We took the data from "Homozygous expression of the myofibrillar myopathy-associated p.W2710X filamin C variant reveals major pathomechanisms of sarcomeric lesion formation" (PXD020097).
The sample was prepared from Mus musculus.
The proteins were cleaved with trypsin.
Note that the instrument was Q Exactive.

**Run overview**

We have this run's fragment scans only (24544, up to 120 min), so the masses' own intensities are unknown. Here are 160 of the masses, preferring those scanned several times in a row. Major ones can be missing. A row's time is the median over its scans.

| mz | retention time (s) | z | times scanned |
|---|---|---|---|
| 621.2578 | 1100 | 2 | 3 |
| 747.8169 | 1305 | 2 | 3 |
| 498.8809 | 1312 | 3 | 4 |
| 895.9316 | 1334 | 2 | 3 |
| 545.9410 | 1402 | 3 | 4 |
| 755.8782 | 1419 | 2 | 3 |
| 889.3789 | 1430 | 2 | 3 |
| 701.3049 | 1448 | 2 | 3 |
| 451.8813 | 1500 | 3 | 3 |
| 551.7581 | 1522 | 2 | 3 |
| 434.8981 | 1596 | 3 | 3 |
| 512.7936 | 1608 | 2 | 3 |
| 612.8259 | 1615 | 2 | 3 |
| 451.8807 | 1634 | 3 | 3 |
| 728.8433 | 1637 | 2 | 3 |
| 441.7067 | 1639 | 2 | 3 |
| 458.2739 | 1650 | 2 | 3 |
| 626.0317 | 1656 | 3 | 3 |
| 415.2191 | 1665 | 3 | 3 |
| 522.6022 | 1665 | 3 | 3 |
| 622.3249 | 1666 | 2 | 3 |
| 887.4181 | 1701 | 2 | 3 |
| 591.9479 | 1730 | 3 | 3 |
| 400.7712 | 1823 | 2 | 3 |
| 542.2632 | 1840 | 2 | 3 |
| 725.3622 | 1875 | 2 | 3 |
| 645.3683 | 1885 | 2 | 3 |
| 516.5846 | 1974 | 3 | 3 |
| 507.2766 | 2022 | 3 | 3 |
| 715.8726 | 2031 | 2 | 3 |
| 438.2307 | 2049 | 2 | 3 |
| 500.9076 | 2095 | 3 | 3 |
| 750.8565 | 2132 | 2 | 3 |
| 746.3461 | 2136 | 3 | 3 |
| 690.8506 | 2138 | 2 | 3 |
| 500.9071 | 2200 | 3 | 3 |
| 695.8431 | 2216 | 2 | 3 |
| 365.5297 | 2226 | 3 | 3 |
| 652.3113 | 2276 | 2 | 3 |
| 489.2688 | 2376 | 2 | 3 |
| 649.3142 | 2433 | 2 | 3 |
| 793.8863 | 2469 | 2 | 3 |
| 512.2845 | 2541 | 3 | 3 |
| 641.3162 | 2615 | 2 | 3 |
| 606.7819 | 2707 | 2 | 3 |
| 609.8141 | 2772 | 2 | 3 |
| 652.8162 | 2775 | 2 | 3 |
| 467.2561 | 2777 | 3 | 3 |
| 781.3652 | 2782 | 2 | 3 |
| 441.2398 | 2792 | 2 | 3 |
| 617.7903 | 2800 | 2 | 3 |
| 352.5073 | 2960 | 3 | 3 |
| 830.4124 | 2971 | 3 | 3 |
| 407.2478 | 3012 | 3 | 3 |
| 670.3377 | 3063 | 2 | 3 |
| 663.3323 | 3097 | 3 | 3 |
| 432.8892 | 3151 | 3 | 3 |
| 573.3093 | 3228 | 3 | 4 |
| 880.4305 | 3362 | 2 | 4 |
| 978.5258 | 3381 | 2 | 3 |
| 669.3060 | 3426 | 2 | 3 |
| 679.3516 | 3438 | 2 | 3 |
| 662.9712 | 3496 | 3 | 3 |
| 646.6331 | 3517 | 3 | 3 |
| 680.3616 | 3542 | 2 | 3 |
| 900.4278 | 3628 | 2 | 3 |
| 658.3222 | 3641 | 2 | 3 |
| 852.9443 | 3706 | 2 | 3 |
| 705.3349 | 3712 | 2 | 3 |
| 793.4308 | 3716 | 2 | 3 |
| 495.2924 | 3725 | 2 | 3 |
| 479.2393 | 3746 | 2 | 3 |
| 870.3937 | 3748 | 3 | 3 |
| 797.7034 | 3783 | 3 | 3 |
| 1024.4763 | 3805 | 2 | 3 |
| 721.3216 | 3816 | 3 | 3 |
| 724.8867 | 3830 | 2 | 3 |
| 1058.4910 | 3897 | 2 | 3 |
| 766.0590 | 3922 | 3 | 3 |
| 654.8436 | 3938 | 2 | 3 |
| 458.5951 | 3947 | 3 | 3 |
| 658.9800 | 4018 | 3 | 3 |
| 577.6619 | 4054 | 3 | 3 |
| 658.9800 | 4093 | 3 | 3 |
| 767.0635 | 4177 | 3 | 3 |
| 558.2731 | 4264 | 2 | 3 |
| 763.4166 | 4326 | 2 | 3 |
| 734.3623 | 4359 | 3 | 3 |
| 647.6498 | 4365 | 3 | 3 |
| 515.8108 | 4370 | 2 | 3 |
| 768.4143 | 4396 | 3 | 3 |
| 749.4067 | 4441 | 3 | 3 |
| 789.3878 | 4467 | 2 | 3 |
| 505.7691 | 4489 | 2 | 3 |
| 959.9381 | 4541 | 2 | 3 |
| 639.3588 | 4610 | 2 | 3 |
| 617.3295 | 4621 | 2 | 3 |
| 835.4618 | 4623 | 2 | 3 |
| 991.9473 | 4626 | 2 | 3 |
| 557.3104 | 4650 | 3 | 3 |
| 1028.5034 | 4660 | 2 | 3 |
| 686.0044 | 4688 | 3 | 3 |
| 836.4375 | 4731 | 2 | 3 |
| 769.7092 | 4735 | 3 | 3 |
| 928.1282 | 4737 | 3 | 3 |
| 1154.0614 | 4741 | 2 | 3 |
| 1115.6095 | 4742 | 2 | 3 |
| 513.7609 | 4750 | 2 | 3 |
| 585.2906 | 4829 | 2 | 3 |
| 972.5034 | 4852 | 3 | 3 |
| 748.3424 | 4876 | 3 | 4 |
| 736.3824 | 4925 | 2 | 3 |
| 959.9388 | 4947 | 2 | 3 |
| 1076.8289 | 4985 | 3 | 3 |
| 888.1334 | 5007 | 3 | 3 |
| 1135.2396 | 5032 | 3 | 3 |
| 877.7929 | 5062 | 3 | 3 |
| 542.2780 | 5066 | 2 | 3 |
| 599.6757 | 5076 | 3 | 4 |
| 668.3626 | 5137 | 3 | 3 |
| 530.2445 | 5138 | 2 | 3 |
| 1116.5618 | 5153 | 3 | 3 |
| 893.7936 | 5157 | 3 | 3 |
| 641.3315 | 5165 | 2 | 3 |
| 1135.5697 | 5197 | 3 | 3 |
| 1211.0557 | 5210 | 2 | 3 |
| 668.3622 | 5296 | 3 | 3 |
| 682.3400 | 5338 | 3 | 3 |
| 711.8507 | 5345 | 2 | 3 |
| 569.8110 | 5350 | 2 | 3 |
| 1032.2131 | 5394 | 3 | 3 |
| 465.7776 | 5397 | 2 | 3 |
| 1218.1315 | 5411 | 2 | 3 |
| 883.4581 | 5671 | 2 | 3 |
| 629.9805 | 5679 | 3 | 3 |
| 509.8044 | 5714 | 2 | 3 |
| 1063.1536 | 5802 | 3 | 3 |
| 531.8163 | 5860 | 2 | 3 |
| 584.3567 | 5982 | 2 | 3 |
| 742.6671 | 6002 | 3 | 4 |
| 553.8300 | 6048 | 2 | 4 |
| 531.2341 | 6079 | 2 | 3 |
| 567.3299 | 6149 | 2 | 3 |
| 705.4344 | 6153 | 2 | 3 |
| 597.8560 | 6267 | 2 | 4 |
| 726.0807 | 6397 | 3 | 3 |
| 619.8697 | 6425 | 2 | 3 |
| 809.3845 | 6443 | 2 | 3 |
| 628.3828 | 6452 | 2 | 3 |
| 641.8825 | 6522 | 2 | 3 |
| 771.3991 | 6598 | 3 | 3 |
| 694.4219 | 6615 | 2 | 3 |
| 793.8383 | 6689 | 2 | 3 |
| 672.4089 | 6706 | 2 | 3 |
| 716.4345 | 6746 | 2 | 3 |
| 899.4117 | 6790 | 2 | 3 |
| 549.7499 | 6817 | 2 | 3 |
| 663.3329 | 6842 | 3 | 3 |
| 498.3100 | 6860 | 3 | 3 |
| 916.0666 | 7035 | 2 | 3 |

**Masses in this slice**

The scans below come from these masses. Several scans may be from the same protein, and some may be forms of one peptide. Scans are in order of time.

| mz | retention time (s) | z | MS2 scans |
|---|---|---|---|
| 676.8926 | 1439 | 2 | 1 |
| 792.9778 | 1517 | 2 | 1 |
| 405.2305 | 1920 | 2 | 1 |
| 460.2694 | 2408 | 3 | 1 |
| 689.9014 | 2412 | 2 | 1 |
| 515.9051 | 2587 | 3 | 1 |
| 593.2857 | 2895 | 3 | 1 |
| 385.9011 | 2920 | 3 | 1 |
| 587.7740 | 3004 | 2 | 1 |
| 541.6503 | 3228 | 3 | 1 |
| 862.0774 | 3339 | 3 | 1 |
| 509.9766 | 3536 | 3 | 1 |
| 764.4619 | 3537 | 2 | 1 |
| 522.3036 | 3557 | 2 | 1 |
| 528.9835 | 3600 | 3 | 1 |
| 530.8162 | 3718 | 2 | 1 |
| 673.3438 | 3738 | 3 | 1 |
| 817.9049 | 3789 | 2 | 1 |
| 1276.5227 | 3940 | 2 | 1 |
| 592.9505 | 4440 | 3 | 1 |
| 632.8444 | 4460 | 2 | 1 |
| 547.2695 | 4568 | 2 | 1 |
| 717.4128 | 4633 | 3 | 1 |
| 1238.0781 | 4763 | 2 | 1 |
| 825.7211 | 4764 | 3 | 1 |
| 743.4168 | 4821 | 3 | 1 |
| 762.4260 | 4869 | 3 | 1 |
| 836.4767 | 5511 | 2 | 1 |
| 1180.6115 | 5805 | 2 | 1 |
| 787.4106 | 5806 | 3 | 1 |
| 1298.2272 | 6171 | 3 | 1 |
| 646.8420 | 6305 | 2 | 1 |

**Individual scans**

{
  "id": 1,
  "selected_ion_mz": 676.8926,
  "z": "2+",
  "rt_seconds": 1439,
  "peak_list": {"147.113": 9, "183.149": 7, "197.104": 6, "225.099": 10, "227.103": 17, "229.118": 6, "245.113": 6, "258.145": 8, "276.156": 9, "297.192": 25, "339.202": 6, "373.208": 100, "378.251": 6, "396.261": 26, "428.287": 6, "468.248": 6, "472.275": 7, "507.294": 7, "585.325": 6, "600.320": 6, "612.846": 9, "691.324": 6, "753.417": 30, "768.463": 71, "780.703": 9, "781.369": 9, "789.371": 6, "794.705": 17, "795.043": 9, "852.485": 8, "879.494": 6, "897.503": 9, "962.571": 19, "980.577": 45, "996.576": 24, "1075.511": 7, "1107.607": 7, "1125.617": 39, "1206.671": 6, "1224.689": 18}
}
Ion assignments:
y1: 147.113
y2: 276.156
y3: 373.208
y4: 472.275
y7: 768.463
y8: 897.503
y9: 996.576
y10: 1125.617
y11: 1224.689
y11^2+: 612.846
b5: 585.325
b7: 753.417
b9: 980.577
b11: 1206.671
y2-H2O: 258.145
y8-H2O: 879.494
y10-H2O: 1107.607
b3-H2O: 339.202
b9-H2O: 962.571
EP internal: 227.103
VE internal: 229.118
PAK internal: 297.192
PAKV internal: 396.261
Best hit: KVEVEPAKVPEK
Certainty: firm, 99%
Lower-ranked matches: none
From: Titin (Ttn, A2ASS6)

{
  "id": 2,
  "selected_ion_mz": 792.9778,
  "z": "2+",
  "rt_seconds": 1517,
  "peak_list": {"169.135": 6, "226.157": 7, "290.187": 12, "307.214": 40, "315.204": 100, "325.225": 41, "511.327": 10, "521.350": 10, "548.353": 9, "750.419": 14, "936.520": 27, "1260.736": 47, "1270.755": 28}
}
Ion assignments:
y3: 315.204
y5: 511.327
y9: 936.520
y12: 1260.736
b2: 226.157
b3: 325.225
b5: 521.350
b12: 1270.755
y7-H2O: 750.419
b3-H2O: 307.214
Best hit: KPVPVKPAQEPVPAK
Certainty: good, 90%
Lower-ranked matches: none
From: Titin (Ttn, A2ASS6)

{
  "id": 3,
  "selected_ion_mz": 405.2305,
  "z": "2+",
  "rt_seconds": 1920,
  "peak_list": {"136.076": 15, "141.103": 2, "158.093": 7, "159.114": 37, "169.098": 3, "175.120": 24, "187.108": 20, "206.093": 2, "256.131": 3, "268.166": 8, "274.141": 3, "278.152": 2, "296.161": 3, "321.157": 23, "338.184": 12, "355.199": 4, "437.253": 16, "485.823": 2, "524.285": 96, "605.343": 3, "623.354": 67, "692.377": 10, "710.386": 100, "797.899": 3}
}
Ion assignments:
y1: 175.120
y2: 338.184
y3: 437.253
y4: 524.285
y5: 623.354
y6: 710.386
b2: 187.108
y1-NH3: 158.093
y2-NH3: 321.157
y5-H2O: 605.343
y6-H2O: 692.377
b2-H2O: 169.098
b3-H2O: 268.166
b4-H2O: 355.199
a2: 159.114
SVS-H2O internal: 256.131
SVS internal: 274.141
Imm-Y: 136.076
Best hit: VSVSVYR
Certainty: firm, 99%
Lower-ranked matches: none
From: Titin (Ttn, A2ASS6)

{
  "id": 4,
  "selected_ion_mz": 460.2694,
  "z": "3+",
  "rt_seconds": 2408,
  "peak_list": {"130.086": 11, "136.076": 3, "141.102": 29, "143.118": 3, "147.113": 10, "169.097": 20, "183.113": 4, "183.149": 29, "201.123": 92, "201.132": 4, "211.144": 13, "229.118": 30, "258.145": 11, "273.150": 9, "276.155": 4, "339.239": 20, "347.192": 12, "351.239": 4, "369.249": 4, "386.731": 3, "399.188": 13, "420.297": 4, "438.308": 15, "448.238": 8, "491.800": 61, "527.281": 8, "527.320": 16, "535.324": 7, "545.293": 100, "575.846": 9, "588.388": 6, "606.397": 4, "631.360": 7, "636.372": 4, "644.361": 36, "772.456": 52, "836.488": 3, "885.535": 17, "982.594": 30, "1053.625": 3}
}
Ion assignments:
y1: 147.113
y2: 276.155
y3: 347.192
y4: 448.238
y5: 545.293
y5^2+: 273.150
y6: 644.361
y7: 772.456
y7^2+: 386.731
y8: 885.535
y9: 982.594
y9^2+: 491.800
y10: 1053.625
y10^2+: 527.320
y11^2+: 575.846
b2: 229.118
y1-NH3: 130.086
y2-H2O: 258.145
y5-H2O: 527.281
y12-H2O^2+: 631.360
a2: 201.123
PA-CO internal: 141.102
PA internal: 169.097
PL-CO internal: 183.149
PL internal: 211.144
PLK internal: 339.239
PTAE internal: 399.188
PLKV internal: 438.308
PAPLKV internal: 606.397
Best hit: VEPAPLKVPTAEK
Certainty: firm, 99%
Lower-ranked matches: none
From: Titin (Ttn, A2ASS6)

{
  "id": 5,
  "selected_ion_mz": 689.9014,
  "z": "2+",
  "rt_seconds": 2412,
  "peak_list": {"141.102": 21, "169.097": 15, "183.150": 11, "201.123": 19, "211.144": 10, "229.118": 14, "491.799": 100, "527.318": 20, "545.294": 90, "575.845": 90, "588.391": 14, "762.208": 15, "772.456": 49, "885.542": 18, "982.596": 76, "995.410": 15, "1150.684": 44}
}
The same neutral mass as scan 4, at another charge and at about the same time. Recurring here: scan 4's b2, y5, y7, y8, y9, y9^2+, y10^2+ and y11^2+.
Ion assignments:
y5: 545.294
y7: 772.456
y8: 885.542
y9: 982.596
y9^2+: 491.799
y10^2+: 527.318
y11: 1150.684
y11^2+: 575.845
b2: 229.118
a2: 201.123
PA-CO internal: 141.102
PA internal: 169.097
PL-CO internal: 183.150
PL internal: 211.144
Best hit: VEPAPLKVPTAEK
Certainty: firm, 99%
Lower-ranked matches: none
From: Titin (Ttn, A2ASS6)

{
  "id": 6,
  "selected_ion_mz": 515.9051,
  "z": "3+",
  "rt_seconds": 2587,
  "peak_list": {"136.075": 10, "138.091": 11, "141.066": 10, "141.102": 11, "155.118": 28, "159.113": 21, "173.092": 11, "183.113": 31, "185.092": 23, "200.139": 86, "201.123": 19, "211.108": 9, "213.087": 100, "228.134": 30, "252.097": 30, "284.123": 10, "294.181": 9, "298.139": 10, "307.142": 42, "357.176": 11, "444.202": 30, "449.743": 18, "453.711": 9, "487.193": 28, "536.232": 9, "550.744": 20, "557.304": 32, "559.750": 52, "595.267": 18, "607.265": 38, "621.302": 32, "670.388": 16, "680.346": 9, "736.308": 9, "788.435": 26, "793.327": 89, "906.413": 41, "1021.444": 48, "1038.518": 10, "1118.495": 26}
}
Ion assignments:
y2: 307.142
y3: 444.202
y4: 607.265
y5: 736.308
y6: 793.327
y7: 906.413
y7^2+: 453.711
y8: 1021.444
y9: 1118.495
y9^2+: 559.750
y10^2+: 595.267
b2: 228.134
b3: 357.176
y9-H2O^2+: 550.744
b2-NH3: 211.108
a2: 200.139
PD-CO internal: 185.092
PD internal: 213.087
APD internal: 284.123
EAP internal: 298.139
GEYH internal: 487.193
Imm-Y: 136.075
Best hit: NLEAPDIGEYHC[Carbamidomethyl]K
Certainty: firm, 99%
Lower-ranked matches: none
From: Titin (Ttn, A2ASS6)

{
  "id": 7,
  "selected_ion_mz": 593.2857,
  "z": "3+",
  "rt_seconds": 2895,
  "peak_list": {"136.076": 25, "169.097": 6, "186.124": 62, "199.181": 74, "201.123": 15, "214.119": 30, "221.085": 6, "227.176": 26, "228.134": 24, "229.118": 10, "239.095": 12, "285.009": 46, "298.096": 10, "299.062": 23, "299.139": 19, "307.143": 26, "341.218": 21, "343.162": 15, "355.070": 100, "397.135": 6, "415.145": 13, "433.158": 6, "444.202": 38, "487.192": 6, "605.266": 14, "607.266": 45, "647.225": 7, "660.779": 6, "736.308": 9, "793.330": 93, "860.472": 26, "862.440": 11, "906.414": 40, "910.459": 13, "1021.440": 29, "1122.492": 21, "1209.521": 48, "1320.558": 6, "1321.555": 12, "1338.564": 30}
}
Ion assignments:
y2: 307.143
y3: 444.202
y4: 607.266
y5: 736.308
y6: 793.330
y7: 906.414
y8: 1021.440
y9: 1122.492
y10: 1209.521
y10^2+: 605.266
y11: 1338.564
b2: 227.176
b3: 341.218
y11-H2O: 1320.558
y11-H2O^2+: 660.779
a2: 199.181
NV-CO internal: 186.124
VE-CO internal: 201.123
NV internal: 214.119
LN internal: 228.134
VE internal: 229.118
HC[Carbamidomethyl] internal: 298.096
NVE internal: 343.162
ESTD internal: 433.158
GEYH internal: 487.192
Imm-Y: 136.076
Best hit: ILNVESTDIGEYHC[Carbamidomethyl]K
Certainty: firm, 99%
Lower-ranked matches: none
From: Titin (Ttn, A2ASS6)

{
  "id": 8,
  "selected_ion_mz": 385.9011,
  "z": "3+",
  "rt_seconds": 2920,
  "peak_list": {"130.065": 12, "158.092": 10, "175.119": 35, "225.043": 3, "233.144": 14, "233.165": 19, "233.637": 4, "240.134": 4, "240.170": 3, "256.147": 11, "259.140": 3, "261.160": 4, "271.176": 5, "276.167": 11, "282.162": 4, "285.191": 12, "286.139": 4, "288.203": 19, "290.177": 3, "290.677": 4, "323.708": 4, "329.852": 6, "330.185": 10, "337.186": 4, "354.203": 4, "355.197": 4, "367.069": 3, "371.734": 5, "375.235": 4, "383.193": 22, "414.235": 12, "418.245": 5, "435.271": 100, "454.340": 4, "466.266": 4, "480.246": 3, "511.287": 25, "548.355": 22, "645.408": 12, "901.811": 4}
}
Ion assignments:
y1: 175.119
y2: 288.203
y3: 435.271
y4: 548.355
y5: 645.408
y6^2+: 371.734
b2: 285.191
b3: 414.235
b4: 511.287
b4^2+: 256.147
y1-NH3: 158.092
y2-NH3: 271.176
y3-NH3: 418.245
IF-CO internal: 233.165
IF internal: 261.160
KEP-H2O internal: 337.186
KEP internal: 355.197
Best hit: [Carbamidomethyl]-VKEPPIFIR
Certainty: fair, 70%
Lower-ranked matches: none
From: Titin (Ttn, A2ASS6), if the peptide is right

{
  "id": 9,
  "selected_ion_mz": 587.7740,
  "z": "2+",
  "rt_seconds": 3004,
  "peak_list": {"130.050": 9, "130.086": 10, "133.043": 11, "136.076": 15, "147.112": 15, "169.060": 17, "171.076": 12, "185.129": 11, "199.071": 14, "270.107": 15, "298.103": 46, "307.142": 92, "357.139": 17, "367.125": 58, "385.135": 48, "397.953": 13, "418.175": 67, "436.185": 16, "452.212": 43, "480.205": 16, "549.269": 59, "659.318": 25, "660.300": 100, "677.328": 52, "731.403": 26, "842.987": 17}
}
Ion assignments:
y1: 147.112
y2: 307.142
y3: 436.185
y4: 549.269
y5: 677.328
b2: 169.060
b3: 298.103
b4: 385.135
y1-NH3: 130.086
y3-H2O: 418.175
y5-H2O: 659.318
y5-NH3: 660.300
b4-H2O: 367.125
b5-H2O: 480.205
a3: 270.107
a4: 357.139
Imm-C(cam): 133.043
Best hit: [Gln->pyro-Glu]-QGESIQLEC[Carbamidomethyl]K
Certainty: firm, 99%
Lower-ranked matches: none
From: Titin (Ttn, A2ASS6)

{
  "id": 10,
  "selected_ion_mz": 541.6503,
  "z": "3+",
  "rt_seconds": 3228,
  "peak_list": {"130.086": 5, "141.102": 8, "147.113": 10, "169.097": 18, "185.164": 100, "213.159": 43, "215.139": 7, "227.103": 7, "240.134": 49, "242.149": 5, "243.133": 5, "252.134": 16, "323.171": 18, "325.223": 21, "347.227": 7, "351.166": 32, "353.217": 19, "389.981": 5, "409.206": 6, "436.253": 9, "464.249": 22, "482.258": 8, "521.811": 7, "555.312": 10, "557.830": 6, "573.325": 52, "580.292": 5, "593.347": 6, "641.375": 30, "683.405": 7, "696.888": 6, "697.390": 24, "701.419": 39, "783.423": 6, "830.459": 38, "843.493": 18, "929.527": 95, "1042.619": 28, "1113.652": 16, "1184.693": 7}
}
Ion assignments:
y1: 147.113
y3: 347.227
y5: 573.325
y6: 701.419
y7: 830.459
y8: 929.527
y9: 1042.619
y9^2+: 521.811
y10: 1113.652
y11: 1184.693
y12^2+: 641.375
b2: 213.159
y1-NH3: 130.086
y5-H2O: 555.312
y6-H2O: 683.405
y13-H2O^2+: 696.888
y13-NH3^2+: 697.390
a2: 185.164
PA-CO internal: 141.102
PA internal: 169.097
LE-CO internal: 215.139
EP internal: 227.103
PAA internal: 240.134
LE internal: 243.133
PAAI internal: 353.217
Best hit: VLEPAAIVEKPESIK
Certainty: firm, 99%
Lower-ranked matches: none
From: Titin (Ttn, A2ASS6)

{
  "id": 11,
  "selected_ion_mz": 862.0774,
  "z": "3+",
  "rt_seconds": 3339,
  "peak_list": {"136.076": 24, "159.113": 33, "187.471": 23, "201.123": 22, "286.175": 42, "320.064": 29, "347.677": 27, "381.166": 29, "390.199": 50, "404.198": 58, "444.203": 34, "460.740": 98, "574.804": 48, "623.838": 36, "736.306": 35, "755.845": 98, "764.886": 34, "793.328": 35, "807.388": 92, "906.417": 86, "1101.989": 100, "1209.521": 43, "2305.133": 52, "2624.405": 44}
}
Relative to scan 7, the neutral mass is about 806.38 Da heavier. Shared peaks include that scan's y3, y5, y6, y7 and y10.
Ion assignments:
y3: 444.203
y5: 736.306
y6: 793.328
y7: 906.417
y10: 1209.521
b7: 807.388
b7^2+: 404.198
b8^2+: 460.740
b11^2+: 623.838
b3-H2O: 381.166
SI internal: 201.123
Imm-Y: 136.076
Best hit: NFHASIHILNVESTDIGEYHC[Carbamidomethyl]K
Certainty: good, 90%
Lower-ranked matches: none
From: Titin (Ttn, A2ASS6)

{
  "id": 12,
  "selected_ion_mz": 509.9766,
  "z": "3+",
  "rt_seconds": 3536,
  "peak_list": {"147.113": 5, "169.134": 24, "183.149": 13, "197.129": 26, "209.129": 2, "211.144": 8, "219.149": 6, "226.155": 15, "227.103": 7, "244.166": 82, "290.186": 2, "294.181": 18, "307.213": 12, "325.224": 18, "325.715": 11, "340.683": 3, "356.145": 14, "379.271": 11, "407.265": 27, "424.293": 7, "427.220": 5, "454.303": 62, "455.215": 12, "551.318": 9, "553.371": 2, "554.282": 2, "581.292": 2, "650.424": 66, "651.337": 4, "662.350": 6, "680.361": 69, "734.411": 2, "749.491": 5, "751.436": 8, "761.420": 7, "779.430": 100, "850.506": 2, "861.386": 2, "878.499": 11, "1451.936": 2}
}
Ion assignments:
y1: 147.113
y2: 244.166
y4: 454.303
y5: 553.371
y6: 650.424
y6^2+: 325.715
y7: 749.491
b2: 226.155
b3: 325.224
b5: 551.318
b6: 680.361
b6^2+: 340.683
b7: 779.430
b8: 878.499
b2-NH3: 209.129
b3-H2O: 307.213
b6-H2O: 662.350
b7-H2O: 761.420
a7: 751.436
a8: 850.506
PV-CO internal: 169.134
PI-CO internal: 183.149
PV internal: 197.129
PI internal: 211.144
PE internal: 227.103
PVP internal: 294.181
PEE internal: 356.145
PVPI internal: 407.265
VPEE internal: 455.215
PEEVV internal: 554.282
PVPEEV internal: 651.337
Best hit: KPVPEEVVPVPIPK
Certainty: firm, 99%
Lower-ranked matches: none
From: Titin (Ttn, A2ASS6)

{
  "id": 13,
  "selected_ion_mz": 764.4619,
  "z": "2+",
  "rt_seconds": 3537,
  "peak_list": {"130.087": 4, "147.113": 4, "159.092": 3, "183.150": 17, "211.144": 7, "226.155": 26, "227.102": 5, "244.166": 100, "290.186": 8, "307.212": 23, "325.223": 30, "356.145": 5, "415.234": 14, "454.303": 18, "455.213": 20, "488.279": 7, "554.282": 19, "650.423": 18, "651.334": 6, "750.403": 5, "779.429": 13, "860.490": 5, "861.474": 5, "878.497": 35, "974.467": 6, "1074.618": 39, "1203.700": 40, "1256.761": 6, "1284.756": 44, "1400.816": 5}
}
Same neutral mass as scan 12, at another charge and at about the same time. The peaks in common include that scan's b2, b3, b7, b8, y1, y2, y4 and y6.
Ion assignments:
y1: 147.113
y2: 244.166
y4: 454.303
y6: 650.423
y11: 1203.700
b2: 226.155
b3: 325.223
b7: 779.429
b8: 878.497
b9^2+: 488.279
b10: 1074.618
b12: 1284.756
y1-NH3: 130.087
b3-H2O: 307.212
b8-H2O: 860.490
b8-NH3: 861.474
a12: 1256.761
PI-CO internal: 183.150
PI internal: 211.144
PE internal: 227.102
PEE internal: 356.145
VPEE internal: 455.213
PEEVV internal: 554.282
PVPEEV internal: 651.334
Best hit: KPVPEEVVPVPIPK
Certainty: firm, 99%
Lower-ranked matches: none
From: Titin (Ttn, A2ASS6)

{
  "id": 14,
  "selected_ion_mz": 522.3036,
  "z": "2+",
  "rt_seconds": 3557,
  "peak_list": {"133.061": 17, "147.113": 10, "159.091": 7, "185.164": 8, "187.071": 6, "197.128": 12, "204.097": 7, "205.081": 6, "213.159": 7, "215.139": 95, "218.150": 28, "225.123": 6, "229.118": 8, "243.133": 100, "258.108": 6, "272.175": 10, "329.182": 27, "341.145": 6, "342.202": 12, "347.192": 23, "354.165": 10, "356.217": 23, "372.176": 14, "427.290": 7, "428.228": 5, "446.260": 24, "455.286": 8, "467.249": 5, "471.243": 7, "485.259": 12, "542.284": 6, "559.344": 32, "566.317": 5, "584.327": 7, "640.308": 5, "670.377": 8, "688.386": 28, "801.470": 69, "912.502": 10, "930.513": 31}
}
Ion assignments:
y1: 147.113
y2: 218.150
y3: 347.192
y4: 446.260
y5: 559.344
y6: 688.386
y7: 801.470
y8: 930.513
b2: 243.133
b3: 356.217
b4: 485.259
y3-H2O: 329.182
y6-H2O: 670.377
y8-H2O: 912.502
b2-H2O: 225.123
b4-H2O: 467.249
a2: 215.139
LV-CO internal: 185.164
LV internal: 213.159
VE internal: 229.118
ELV internal: 342.202
ELE-H2O internal: 354.165
ELE internal: 372.176
LELV internal: 455.286
ELVE internal: 471.243
Best hit: IELELVEAK
Certainty: firm, 99%
Lower-ranked matches: none
From: Titin (Ttn, A2ASS6)

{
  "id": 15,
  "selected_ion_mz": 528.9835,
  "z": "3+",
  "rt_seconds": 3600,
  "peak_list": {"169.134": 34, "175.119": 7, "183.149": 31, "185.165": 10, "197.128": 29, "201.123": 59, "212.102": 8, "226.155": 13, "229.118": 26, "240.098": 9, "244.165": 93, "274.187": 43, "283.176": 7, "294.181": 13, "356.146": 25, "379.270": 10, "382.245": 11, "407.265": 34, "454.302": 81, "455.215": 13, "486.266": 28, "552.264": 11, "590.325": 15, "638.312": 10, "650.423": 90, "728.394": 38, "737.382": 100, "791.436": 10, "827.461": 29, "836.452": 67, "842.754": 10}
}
Against scan 13, this peptide measures about 57.02 Da heavier. Recurring here: scan 13's y2, y4 and y6. Shifted by that mass: that scan's b2 to 283.176, b3 to 382.245, b7 to 836.452.
Ion assignments:
y2: 244.165
y4: 454.302
y6: 650.423
b2: 283.176
b3: 382.245
b6: 737.382
b7: 836.452
y2-H2O: 226.155
b5-H2O: 590.325
PV-CO internal: 169.134
PV internal: 197.128
EV-CO internal: 201.123
EV internal: 229.118
PVP internal: 294.181
PEE internal: 356.146
PVPI internal: 407.265
VPEE internal: 455.215
PVPEE internal: 552.264
Best hit: [Carbamidomethyl]-KPVPEEVVPVPIPK
Certainty: fair, 70%
Lower-ranked matches: none
From: Titin (Ttn, A2ASS6), if the peptide is right

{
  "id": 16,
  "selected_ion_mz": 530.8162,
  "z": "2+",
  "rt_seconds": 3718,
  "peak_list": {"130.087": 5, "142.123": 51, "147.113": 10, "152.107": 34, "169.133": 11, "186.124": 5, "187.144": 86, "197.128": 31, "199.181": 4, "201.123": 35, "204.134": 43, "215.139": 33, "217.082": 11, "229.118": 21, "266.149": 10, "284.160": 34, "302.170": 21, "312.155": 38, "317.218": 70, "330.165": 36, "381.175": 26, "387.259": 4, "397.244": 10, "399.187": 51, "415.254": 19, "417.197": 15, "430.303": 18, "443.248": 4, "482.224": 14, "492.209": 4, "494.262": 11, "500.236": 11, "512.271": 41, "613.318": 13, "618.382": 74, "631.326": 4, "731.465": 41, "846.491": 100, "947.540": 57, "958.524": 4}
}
Ion assignments:
y1: 147.113
y2: 204.134
y3: 317.218
y4: 430.303
y6: 618.382
y7: 731.465
y8: 846.491
y9: 947.540
b2: 215.139
b3: 330.165
b4: 443.248
b6: 631.326
y1-NH3: 130.087
y2-H2O: 186.124
b2-H2O: 197.128
b3-H2O: 312.155
b5-H2O: 512.271
b6-H2O: 613.318
a2: 187.144
a3: 302.170
a4: 415.254
IS internal: 201.123
TD internal: 217.082
DI internal: 229.118
TDIS internal: 417.197
Best hit: LTDISTIIGK
Certainty: firm, 99%
Lower-ranked matches: none
From: Titin (Ttn, A2ASS6)

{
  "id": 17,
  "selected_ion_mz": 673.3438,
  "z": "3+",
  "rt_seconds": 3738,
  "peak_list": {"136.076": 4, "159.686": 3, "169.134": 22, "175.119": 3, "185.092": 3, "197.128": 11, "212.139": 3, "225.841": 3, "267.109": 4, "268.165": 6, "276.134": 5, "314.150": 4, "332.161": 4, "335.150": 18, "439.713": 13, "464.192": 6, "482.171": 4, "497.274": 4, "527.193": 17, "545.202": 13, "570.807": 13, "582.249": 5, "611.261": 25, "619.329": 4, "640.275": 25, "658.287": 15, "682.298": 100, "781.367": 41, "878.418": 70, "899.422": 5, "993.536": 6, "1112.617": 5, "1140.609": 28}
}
Ion assignments:
y1: 175.119
y2: 335.150
y3: 464.192
y4: 611.261
y5: 682.298
y6: 781.367
y7: 878.418
y7^2+: 439.713
b9: 993.536
b9^2+: 497.274
b10: 1140.609
b10^2+: 570.807
b11^2+: 619.329
a10: 1112.617
PV-CO internal: 169.134
PV internal: 197.128
HE internal: 267.109
PVA internal: 268.165
Best hit: LKDVHETLGFPVAFEC[Carbamidomethyl]R
Certainty: firm, 99%
Lower-ranked matches: none
From: Titin (Ttn, A2ASS6)

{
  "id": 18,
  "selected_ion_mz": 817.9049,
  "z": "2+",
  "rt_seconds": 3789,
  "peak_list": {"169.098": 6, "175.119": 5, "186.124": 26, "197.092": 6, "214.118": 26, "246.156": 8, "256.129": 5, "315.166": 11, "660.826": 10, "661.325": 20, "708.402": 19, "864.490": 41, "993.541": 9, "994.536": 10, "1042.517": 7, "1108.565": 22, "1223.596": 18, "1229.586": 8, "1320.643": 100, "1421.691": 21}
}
Ion assignments:
y1: 175.119
y2: 246.156
y6: 708.402
y8: 864.490
y9: 993.541
y10: 1108.565
y11: 1223.596
y12: 1320.643
y12^2+: 660.826
y13: 1421.691
b2: 214.118
b3: 315.166
b2-NH3: 197.092
a2: 186.124
y9 iso1: 994.536
Best hit: NVTPDDEGVYSVIAR
Certainty: firm, 99%
Lower-ranked matches: none
From: Titin (Ttn, A2ASS6)

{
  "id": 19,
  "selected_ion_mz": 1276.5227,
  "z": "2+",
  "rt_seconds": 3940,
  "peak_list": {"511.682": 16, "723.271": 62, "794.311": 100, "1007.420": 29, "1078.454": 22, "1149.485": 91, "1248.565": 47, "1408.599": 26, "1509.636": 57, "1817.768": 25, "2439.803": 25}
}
Ion assignments:
y6: 723.271
y7: 794.311
y9: 1007.420
y10: 1078.454
y11: 1149.485
y12: 1248.565
y13: 1408.599
y14: 1509.636
Best hit: SLDSSDMGSYTC[Carbamidomethyl]VAANVAGSDEC[Carbamidomethyl]R
Certainty: good, 90%
Lower-ranked matches: none
From: Titin (Ttn, A2ASS6)

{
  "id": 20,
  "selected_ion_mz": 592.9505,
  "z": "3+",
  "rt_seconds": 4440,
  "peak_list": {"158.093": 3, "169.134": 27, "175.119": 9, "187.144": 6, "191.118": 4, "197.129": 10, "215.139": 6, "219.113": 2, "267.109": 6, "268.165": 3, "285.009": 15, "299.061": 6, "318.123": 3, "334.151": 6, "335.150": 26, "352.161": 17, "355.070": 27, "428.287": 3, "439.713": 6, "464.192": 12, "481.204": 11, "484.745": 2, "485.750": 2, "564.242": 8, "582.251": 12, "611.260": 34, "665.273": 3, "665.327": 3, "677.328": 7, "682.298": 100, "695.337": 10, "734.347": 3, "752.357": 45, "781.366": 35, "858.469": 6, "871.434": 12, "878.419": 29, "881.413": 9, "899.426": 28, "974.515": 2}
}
Compared with scan 17, this peptide measures about 241.18 Da lighter. The peaks in common include scan 17's y1, y2, y3, y4, y5, y6, y7 and y7^2+. Shifted by that mass: scan 17's b9 to 752.357 (b7 here), b10 to 899.426 (b8 here).
Ion assignments:
y1: 175.119
y2: 335.150
y3: 464.192
y4: 611.260
y5: 682.298
y6: 781.366
y7: 878.419
y7^2+: 439.713
b3: 352.161
b4: 481.204
b5: 582.251
b6: 695.337
b7: 752.357
b8: 899.426
y1-NH3: 158.093
y2-NH3: 318.123
y5-NH3: 665.273
b3-H2O: 334.151
b5-H2O: 564.242
b6-H2O: 677.328
b7-H2O: 734.347
b8-H2O: 881.413
a8: 871.434
PV-CO internal: 169.134
TL-CO internal: 187.144
AF-CO internal: 191.118
PV internal: 197.129
TL internal: 215.139
AF internal: 219.113
HE internal: 267.109
PVA internal: 268.165
Best hit: DVHETLGFPVAFEC[Carbamidomethyl]R
Certainty: firm, 99%
Lower-ranked matches: none
From: Titin (Ttn, A2ASS6)

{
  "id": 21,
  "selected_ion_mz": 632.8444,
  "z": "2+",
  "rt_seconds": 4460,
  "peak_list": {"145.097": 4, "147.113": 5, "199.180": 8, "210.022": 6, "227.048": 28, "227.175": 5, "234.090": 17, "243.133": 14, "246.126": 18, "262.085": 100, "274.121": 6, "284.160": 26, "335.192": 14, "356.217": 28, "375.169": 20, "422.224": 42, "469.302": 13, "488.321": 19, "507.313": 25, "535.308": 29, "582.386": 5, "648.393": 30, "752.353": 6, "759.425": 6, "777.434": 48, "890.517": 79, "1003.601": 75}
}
Ion assignments:
y1: 147.113
y3: 335.192
y4: 422.224
y5: 535.308
y6: 648.393
y7: 777.434
y8: 890.517
y9: 1003.601
b2: 262.085
b3: 375.169
y7-H2O: 759.425
a2: 234.090
IL-CO internal: 199.180
IL internal: 227.175
LE internal: 243.133
C[Carbamidomethyl]I-CO internal: 246.126
C[Carbamidomethyl]I internal: 274.121
ILE internal: 356.217
ILEI internal: 469.302
Best hit: TC[Carbamidomethyl]ILEILSSTK
Certainty: firm, 99%
Lower-ranked matches: none
From: Titin (Ttn, A2ASS6)

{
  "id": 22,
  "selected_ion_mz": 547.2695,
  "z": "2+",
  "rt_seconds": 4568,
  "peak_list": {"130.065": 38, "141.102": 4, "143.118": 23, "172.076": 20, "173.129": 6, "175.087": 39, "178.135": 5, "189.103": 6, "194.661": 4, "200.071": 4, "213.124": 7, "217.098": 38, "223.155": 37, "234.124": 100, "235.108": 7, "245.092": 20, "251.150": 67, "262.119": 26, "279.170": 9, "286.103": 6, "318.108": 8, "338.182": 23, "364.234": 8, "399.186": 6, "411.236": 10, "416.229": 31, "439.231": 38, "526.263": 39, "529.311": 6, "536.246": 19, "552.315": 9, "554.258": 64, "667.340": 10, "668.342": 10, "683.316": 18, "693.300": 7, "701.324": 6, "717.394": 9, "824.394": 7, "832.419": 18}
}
Ion assignments:
y2: 279.170
y3: 416.229
y4: 529.311
y6: 717.394
y7: 832.419
b2: 262.119
b2-NH3: 245.092
b7-H2O^2+: 399.186
a2: 234.124
SLH internal: 338.182
LHI internal: 364.234
TSLH internal: 439.231
Best hit: NFDTSLHIF
Certainty: firm, 99%
Lower-ranked matches: none
From: Titin (Ttn, A2ASS6)

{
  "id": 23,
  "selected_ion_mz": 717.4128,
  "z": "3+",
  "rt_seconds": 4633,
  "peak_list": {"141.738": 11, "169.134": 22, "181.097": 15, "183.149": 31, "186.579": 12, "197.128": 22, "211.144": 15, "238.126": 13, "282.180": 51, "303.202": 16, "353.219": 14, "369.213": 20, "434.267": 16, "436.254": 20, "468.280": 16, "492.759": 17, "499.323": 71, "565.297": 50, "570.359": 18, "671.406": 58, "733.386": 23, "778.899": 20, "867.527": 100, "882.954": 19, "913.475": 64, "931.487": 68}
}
Ion assignments:
y3: 303.202
y5: 499.323
y6: 570.359
y7: 671.406
y9: 867.527
y9^2+: 434.267
b4: 436.254
b5: 565.297
b7: 733.386
b9: 931.487
b9-H2O: 913.475
PV-CO internal: 169.134
PI-CO internal: 183.149
PV internal: 197.128
PI internal: 211.144
PIA internal: 282.180
PIAA internal: 353.219
APVT internal: 369.213
Best hit: [Carbamidomethyl]-APPIEPAPTPIAAPVTAPVVGK
Certainty: tentative, 40%
Lower-ranked matches: none
From: Titin (Ttn, A2ASS6), if the peptide is right

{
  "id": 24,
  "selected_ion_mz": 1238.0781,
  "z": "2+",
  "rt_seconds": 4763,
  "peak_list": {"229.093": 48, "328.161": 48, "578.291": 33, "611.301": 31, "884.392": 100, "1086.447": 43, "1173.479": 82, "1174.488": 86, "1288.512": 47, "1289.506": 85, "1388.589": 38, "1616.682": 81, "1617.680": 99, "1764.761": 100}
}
Ion assignments:
y4: 611.301
y7: 884.392
y9: 1086.447
y10: 1173.479
y11: 1288.512
y14: 1616.682
b2: 229.093
b3: 328.161
y10 iso1: 1174.488
y14 iso1: 1617.680
Best hit: NNVATLVFTQVDSSDSGEYIC[Carbamidomethyl]R
Certainty: good, 90%
Lower-ranked matches: none
From: Titin (Ttn, A2ASS6)

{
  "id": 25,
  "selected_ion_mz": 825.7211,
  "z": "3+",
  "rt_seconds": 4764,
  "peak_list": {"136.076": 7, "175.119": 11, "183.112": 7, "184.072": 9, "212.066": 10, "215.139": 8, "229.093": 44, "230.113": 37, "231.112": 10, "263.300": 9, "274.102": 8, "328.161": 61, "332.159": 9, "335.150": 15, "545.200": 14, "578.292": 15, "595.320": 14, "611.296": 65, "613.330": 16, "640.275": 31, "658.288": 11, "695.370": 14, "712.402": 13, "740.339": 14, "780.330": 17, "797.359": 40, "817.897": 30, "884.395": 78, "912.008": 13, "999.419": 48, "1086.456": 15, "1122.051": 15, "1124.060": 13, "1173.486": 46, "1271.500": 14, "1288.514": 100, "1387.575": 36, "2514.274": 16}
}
Same neutral mass as scan 24, at another charge and at about the same time. Shared peaks include scan 24's b2, b3, y4, y7, y9, y10 and y11.
Ion assignments:
y1: 175.119
y2: 335.150
y4: 611.296
y5: 740.339
y6: 797.359
y7: 884.395
y8: 999.419
y9: 1086.456
y10: 1173.486
y11: 1288.514
y12: 1387.575
b2: 229.093
b3: 328.161
b6: 613.330
b7: 712.402
y6-NH3: 780.330
y11-NH3: 1271.500
b2-NH3: 212.066
b6-H2O: 595.320
b7-NH3: 695.370
TL internal: 215.139
TQ internal: 230.113
SGE internal: 274.102
Imm-Y: 136.076
Best hit: NNVATLVFTQVDSSDSGEYIC[Carbamidomethyl]R
Certainty: firm, 99%
Lower-ranked matches: none
From: Titin (Ttn, A2ASS6)

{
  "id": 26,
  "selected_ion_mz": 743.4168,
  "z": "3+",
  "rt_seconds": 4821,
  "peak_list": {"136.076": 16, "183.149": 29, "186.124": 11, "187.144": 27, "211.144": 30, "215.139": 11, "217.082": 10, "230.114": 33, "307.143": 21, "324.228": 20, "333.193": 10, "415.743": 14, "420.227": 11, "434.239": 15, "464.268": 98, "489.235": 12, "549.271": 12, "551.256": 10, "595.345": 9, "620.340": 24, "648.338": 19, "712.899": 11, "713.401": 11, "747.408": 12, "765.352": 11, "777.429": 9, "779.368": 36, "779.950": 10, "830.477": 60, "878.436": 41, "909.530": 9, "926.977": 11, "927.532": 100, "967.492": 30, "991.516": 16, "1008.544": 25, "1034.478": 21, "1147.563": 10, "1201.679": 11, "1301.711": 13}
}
Ion assignments:
y2: 333.193
y3: 434.239
y5: 620.340
y7: 830.477
y7^2+: 415.743
y8: 927.532
y8^2+: 464.268
b2: 186.124
b13: 1301.711
PLI internal: 324.228
PPISVT internal: 595.345
Best hit: GKPLILEGTFSGTPPISVTWK
Certainty: good, 90%
Lower-ranked matches: none
From: Titin (Ttn, A2ASS6)

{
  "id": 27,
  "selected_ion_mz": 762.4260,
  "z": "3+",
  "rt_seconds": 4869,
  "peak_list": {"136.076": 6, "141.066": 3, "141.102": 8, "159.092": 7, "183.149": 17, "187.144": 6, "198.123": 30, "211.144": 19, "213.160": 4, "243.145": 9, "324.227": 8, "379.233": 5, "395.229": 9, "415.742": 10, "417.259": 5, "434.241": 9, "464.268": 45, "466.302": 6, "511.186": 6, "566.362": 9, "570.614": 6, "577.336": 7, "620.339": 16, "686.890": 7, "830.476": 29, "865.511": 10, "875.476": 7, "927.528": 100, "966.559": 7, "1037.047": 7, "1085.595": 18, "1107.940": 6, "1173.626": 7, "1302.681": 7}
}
Ion assignments:
y3: 434.241
y5: 620.339
y7: 830.476
y7^2+: 415.742
y8: 927.528
y8^2+: 464.268
y10: 1085.595
b2: 243.145
b5: 566.362
b8: 865.511
b9: 966.559
y12-NH3: 1302.681
PL-CO internal: 183.149
PL internal: 211.144
PLI internal: 324.227
PPIS internal: 395.229
Imm-W: 159.092
Best hit: [Carbamidomethyl]-GKPLILEGTFSGTPPISVTWK
Certainty: speculative, 35%
Lower-ranked matches: none
From: Titin (Ttn, A2ASS6), if the peptide is right

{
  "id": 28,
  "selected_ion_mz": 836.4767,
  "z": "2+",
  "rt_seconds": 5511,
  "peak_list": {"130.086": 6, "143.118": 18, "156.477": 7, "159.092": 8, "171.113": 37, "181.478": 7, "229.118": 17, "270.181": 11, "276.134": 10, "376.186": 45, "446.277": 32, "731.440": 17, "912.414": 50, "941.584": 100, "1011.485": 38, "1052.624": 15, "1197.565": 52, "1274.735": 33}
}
Ion assignments:
y3: 446.277
y6: 731.440
y8: 941.584
b2: 171.113
b3: 270.181
y1-NH3: 130.086
y9-NH3: 1052.624
a2: 143.118
VE internal: 229.118
FQ internal: 276.134
Imm-W: 159.092
Best hit: AVVEGFQPISVVWLK
Certainty: good, 90%
Lower-ranked matches: none
From: Titin (Ttn, A2ASS6)

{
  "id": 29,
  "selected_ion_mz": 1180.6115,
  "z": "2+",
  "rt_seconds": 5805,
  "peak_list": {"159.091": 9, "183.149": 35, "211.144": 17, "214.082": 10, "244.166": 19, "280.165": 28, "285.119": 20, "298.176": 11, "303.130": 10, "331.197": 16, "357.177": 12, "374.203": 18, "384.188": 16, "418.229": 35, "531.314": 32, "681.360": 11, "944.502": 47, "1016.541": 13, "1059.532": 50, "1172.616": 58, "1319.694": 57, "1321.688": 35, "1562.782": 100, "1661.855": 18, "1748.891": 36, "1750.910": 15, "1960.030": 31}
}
Ion assignments:
y2: 244.166
y3: 331.197
y4: 418.229
y5: 531.314
y9: 944.502
y10: 1059.532
y11: 1172.616
y12: 1319.694
y14: 1562.782
y15: 1661.855
y16: 1748.891
b5-H2O: 384.188
b8-H2O: 681.360
PI-CO internal: 183.149
PI internal: 211.144
PIS-H2O internal: 280.165
PIS internal: 298.176
SGSA internal: 303.130
NEI internal: 357.177
Imm-W: 159.091
Best hit: VSGSAPISVGWFLDGNEIISSPK
Certainty: firm, 99%
Lower-ranked matches: none
From: Titin (Ttn, A2ASS6)

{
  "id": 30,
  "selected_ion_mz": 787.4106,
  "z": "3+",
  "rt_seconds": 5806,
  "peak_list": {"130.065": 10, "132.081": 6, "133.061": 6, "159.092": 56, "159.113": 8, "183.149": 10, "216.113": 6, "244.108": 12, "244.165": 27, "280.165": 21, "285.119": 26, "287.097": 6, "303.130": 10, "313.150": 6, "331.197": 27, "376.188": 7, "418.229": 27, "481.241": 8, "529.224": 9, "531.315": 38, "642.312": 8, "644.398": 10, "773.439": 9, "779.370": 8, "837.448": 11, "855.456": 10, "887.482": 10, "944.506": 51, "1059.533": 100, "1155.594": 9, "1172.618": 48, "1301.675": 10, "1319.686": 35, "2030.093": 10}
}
The same neutral mass as scan 29, in a different charge state and at about the same time. Shared peaks include that scan's y2, y3, y4, y5, y9, y10, y11 and y12.
Ion assignments:
y2: 244.165
y3: 331.197
y4: 418.229
y5: 531.315
y6: 644.398
y7: 773.439
y8: 887.482
y9: 944.506
y10: 1059.533
y11: 1172.618
y12: 1319.686
b10: 855.456
y11-NH3: 1155.594
b4-H2O: 313.150
b6-H2O: 481.241
b10-H2O: 837.448
a2: 159.113
GW-CO internal: 216.113
GW internal: 244.108
DGN internal: 287.097
SGSA internal: 303.130
FLD internal: 376.188
Imm-W: 159.092
Best hit: VSGSAPISVGWFLDGNEIISSPK
Certainty: firm, 99%
Lower-ranked matches: none
From: Titin (Ttn, A2ASS6)

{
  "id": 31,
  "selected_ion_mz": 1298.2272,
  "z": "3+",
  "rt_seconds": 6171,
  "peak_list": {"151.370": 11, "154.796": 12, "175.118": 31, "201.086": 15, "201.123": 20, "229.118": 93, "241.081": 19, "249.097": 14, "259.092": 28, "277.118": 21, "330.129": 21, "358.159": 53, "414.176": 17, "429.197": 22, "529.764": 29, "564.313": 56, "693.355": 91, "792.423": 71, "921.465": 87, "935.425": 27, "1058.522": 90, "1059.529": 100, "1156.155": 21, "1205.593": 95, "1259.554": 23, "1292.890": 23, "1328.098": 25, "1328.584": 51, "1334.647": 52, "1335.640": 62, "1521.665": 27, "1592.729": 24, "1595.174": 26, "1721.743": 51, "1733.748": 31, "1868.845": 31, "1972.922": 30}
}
Ion assignments:
y1: 175.118
y4: 564.313
y5: 693.355
y6: 792.423
y7: 921.465
y8: 1058.522
y8^2+: 529.764
y9: 1205.593
y12: 1592.729
y14: 1868.845
b2: 229.118
b3: 358.159
b4: 429.197
a2: 201.123
EA internal: 201.086
EE-H2O internal: 241.081
EE internal: 259.092
FE internal: 277.118
EEA internal: 330.129
EFH internal: 414.176
y8 iso1: 1059.529
Best hit: VEEAFEEEEFHEVQEYFEEEEFHEVEEFIR
Certainty: good, 90%
Lower-ranked matches: none
From: Titin (Ttn, A2ASS6)

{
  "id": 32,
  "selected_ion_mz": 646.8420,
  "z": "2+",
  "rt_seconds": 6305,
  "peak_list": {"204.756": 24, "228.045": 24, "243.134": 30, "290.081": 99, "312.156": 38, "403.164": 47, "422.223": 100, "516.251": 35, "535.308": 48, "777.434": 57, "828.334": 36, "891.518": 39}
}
Compared with scan 21, this peptide measures about 28.00 Da heavier. Recurring here: scan 21's y4, y5 and y7. Moved by the same mass: scan 21's b2 to 290.081, b3 to 403.164.
Ion assignments:
y4: 422.223
y5: 535.308
y7: 777.434
b2: 290.081
b3: 403.164
b4: 516.251
LE internal: 243.134
Best hit: [Formyl]-TC[Carbamidomethyl]ILEILSSTK
Certainty: good, 90%
Lower-ranked matches: none
From: Titin (Ttn, A2ASS6)

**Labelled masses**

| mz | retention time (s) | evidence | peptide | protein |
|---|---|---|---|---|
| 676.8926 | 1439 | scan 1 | KVEVEPAKVPEK | Ttn |
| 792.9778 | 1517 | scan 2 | KPVPVKPAQEPVPAK | Ttn |
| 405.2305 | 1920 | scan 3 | VSVSVYR | Ttn |
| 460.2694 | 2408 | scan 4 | VEPAPLKVPTAEK | Ttn |
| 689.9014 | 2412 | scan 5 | VEPAPLKVPTAEK | Ttn |
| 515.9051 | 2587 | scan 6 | NLEAPDIGEYHC[Carbamidomethyl]K | Ttn |
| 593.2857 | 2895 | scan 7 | ILNVESTDIGEYHC[Carbamidomethyl]K | Ttn |
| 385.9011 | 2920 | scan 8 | [Carbamidomethyl]-VKEPPIFIR (uncertain) | Ttn, if the peptide is right |
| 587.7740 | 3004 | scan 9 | [Gln->pyro-Glu]-QGESIQLEC[Carbamidomethyl]K | Ttn |
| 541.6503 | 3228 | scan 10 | VLEPAAIVEKPESIK | Ttn |
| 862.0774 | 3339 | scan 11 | NFHASIHILNVESTDIGEYHC[Carbamidomethyl]K | Ttn |
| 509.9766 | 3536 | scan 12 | KPVPEEVVPVPIPK | Ttn |
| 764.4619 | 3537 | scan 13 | KPVPEEVVPVPIPK | Ttn |
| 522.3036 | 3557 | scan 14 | IELELVEAK | Ttn |
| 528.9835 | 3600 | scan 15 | [Carbamidomethyl]-KPVPEEVVPVPIPK (uncertain) | Ttn, if the peptide is right |
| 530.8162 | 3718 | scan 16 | LTDISTIIGK | Ttn |
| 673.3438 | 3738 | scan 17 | LKDVHETLGFPVAFEC[Carbamidomethyl]R | Ttn |
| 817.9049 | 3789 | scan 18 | NVTPDDEGVYSVIAR | Ttn |
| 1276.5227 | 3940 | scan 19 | SLDSSDMGSYTC[Carbamidomethyl]VAANVAGSDEC[Carbamidomethyl]R | Ttn |
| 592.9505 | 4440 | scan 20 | DVHETLGFPVAFEC[Carbamidomethyl]R | Ttn |
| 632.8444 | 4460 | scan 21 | TC[Carbamidomethyl]ILEILSSTK | Ttn |
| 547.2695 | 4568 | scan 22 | NFDTSLHIF | Ttn |
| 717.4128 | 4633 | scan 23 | [Carbamidomethyl]-APPIEPAPTPIAAPVTAPVVGK (only a guess) | Ttn, if the peptide is right |
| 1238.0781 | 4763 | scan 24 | NNVATLVFTQVDSSDSGEYIC[Carbamidomethyl]R | Ttn |
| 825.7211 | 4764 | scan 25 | NNVATLVFTQVDSSDSGEYIC[Carbamidomethyl]R | Ttn |
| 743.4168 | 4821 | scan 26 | GKPLILEGTFSGTPPISVTWK | Ttn |
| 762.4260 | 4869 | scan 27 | [Carbamidomethyl]-GKPLILEGTFSGTPPISVTWK (only a guess) | Ttn, if the peptide is right |
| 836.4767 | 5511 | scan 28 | AVVEGFQPISVVWLK | Ttn |
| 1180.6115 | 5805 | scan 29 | VSGSAPISVGWFLDGNEIISSPK | Ttn |
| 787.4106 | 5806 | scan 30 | VSGSAPISVGWFLDGNEIISSPK | Ttn |
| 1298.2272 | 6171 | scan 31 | VEEAFEEEEFHEVQEYFEEEEFHEVEEFIR | Ttn |
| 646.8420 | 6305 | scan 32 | [Formyl]-TC[Carbamidomethyl]ILEILSSTK | Ttn |

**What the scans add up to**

- Scans 1, 2, 3, 4, 5, 6, 7, 9, 10, 11, 12, 13, 14, 16, 17, 18, 19, 20, 21, 22, 24, 25, 26, 28, 29, 30, 31 and 32: 23 peptides of Titin (Ttn, A2ASS6). These scans cover residues 6457-6478, 6749-6772, 6928-6938, 7266-7275, 7398-7419, 7460-7474, 7652-7674, 8010-8026, 8386-8395, 8470-8484, 8770-8790, 8901-8922, 9782-9796, 10180-10193, 10383-10389, 10424-10435, 10665-10679, 11299-11337 and 12709-12721 of its 35213 residues. Scans 8, 15, 23 and 27 may belong here too.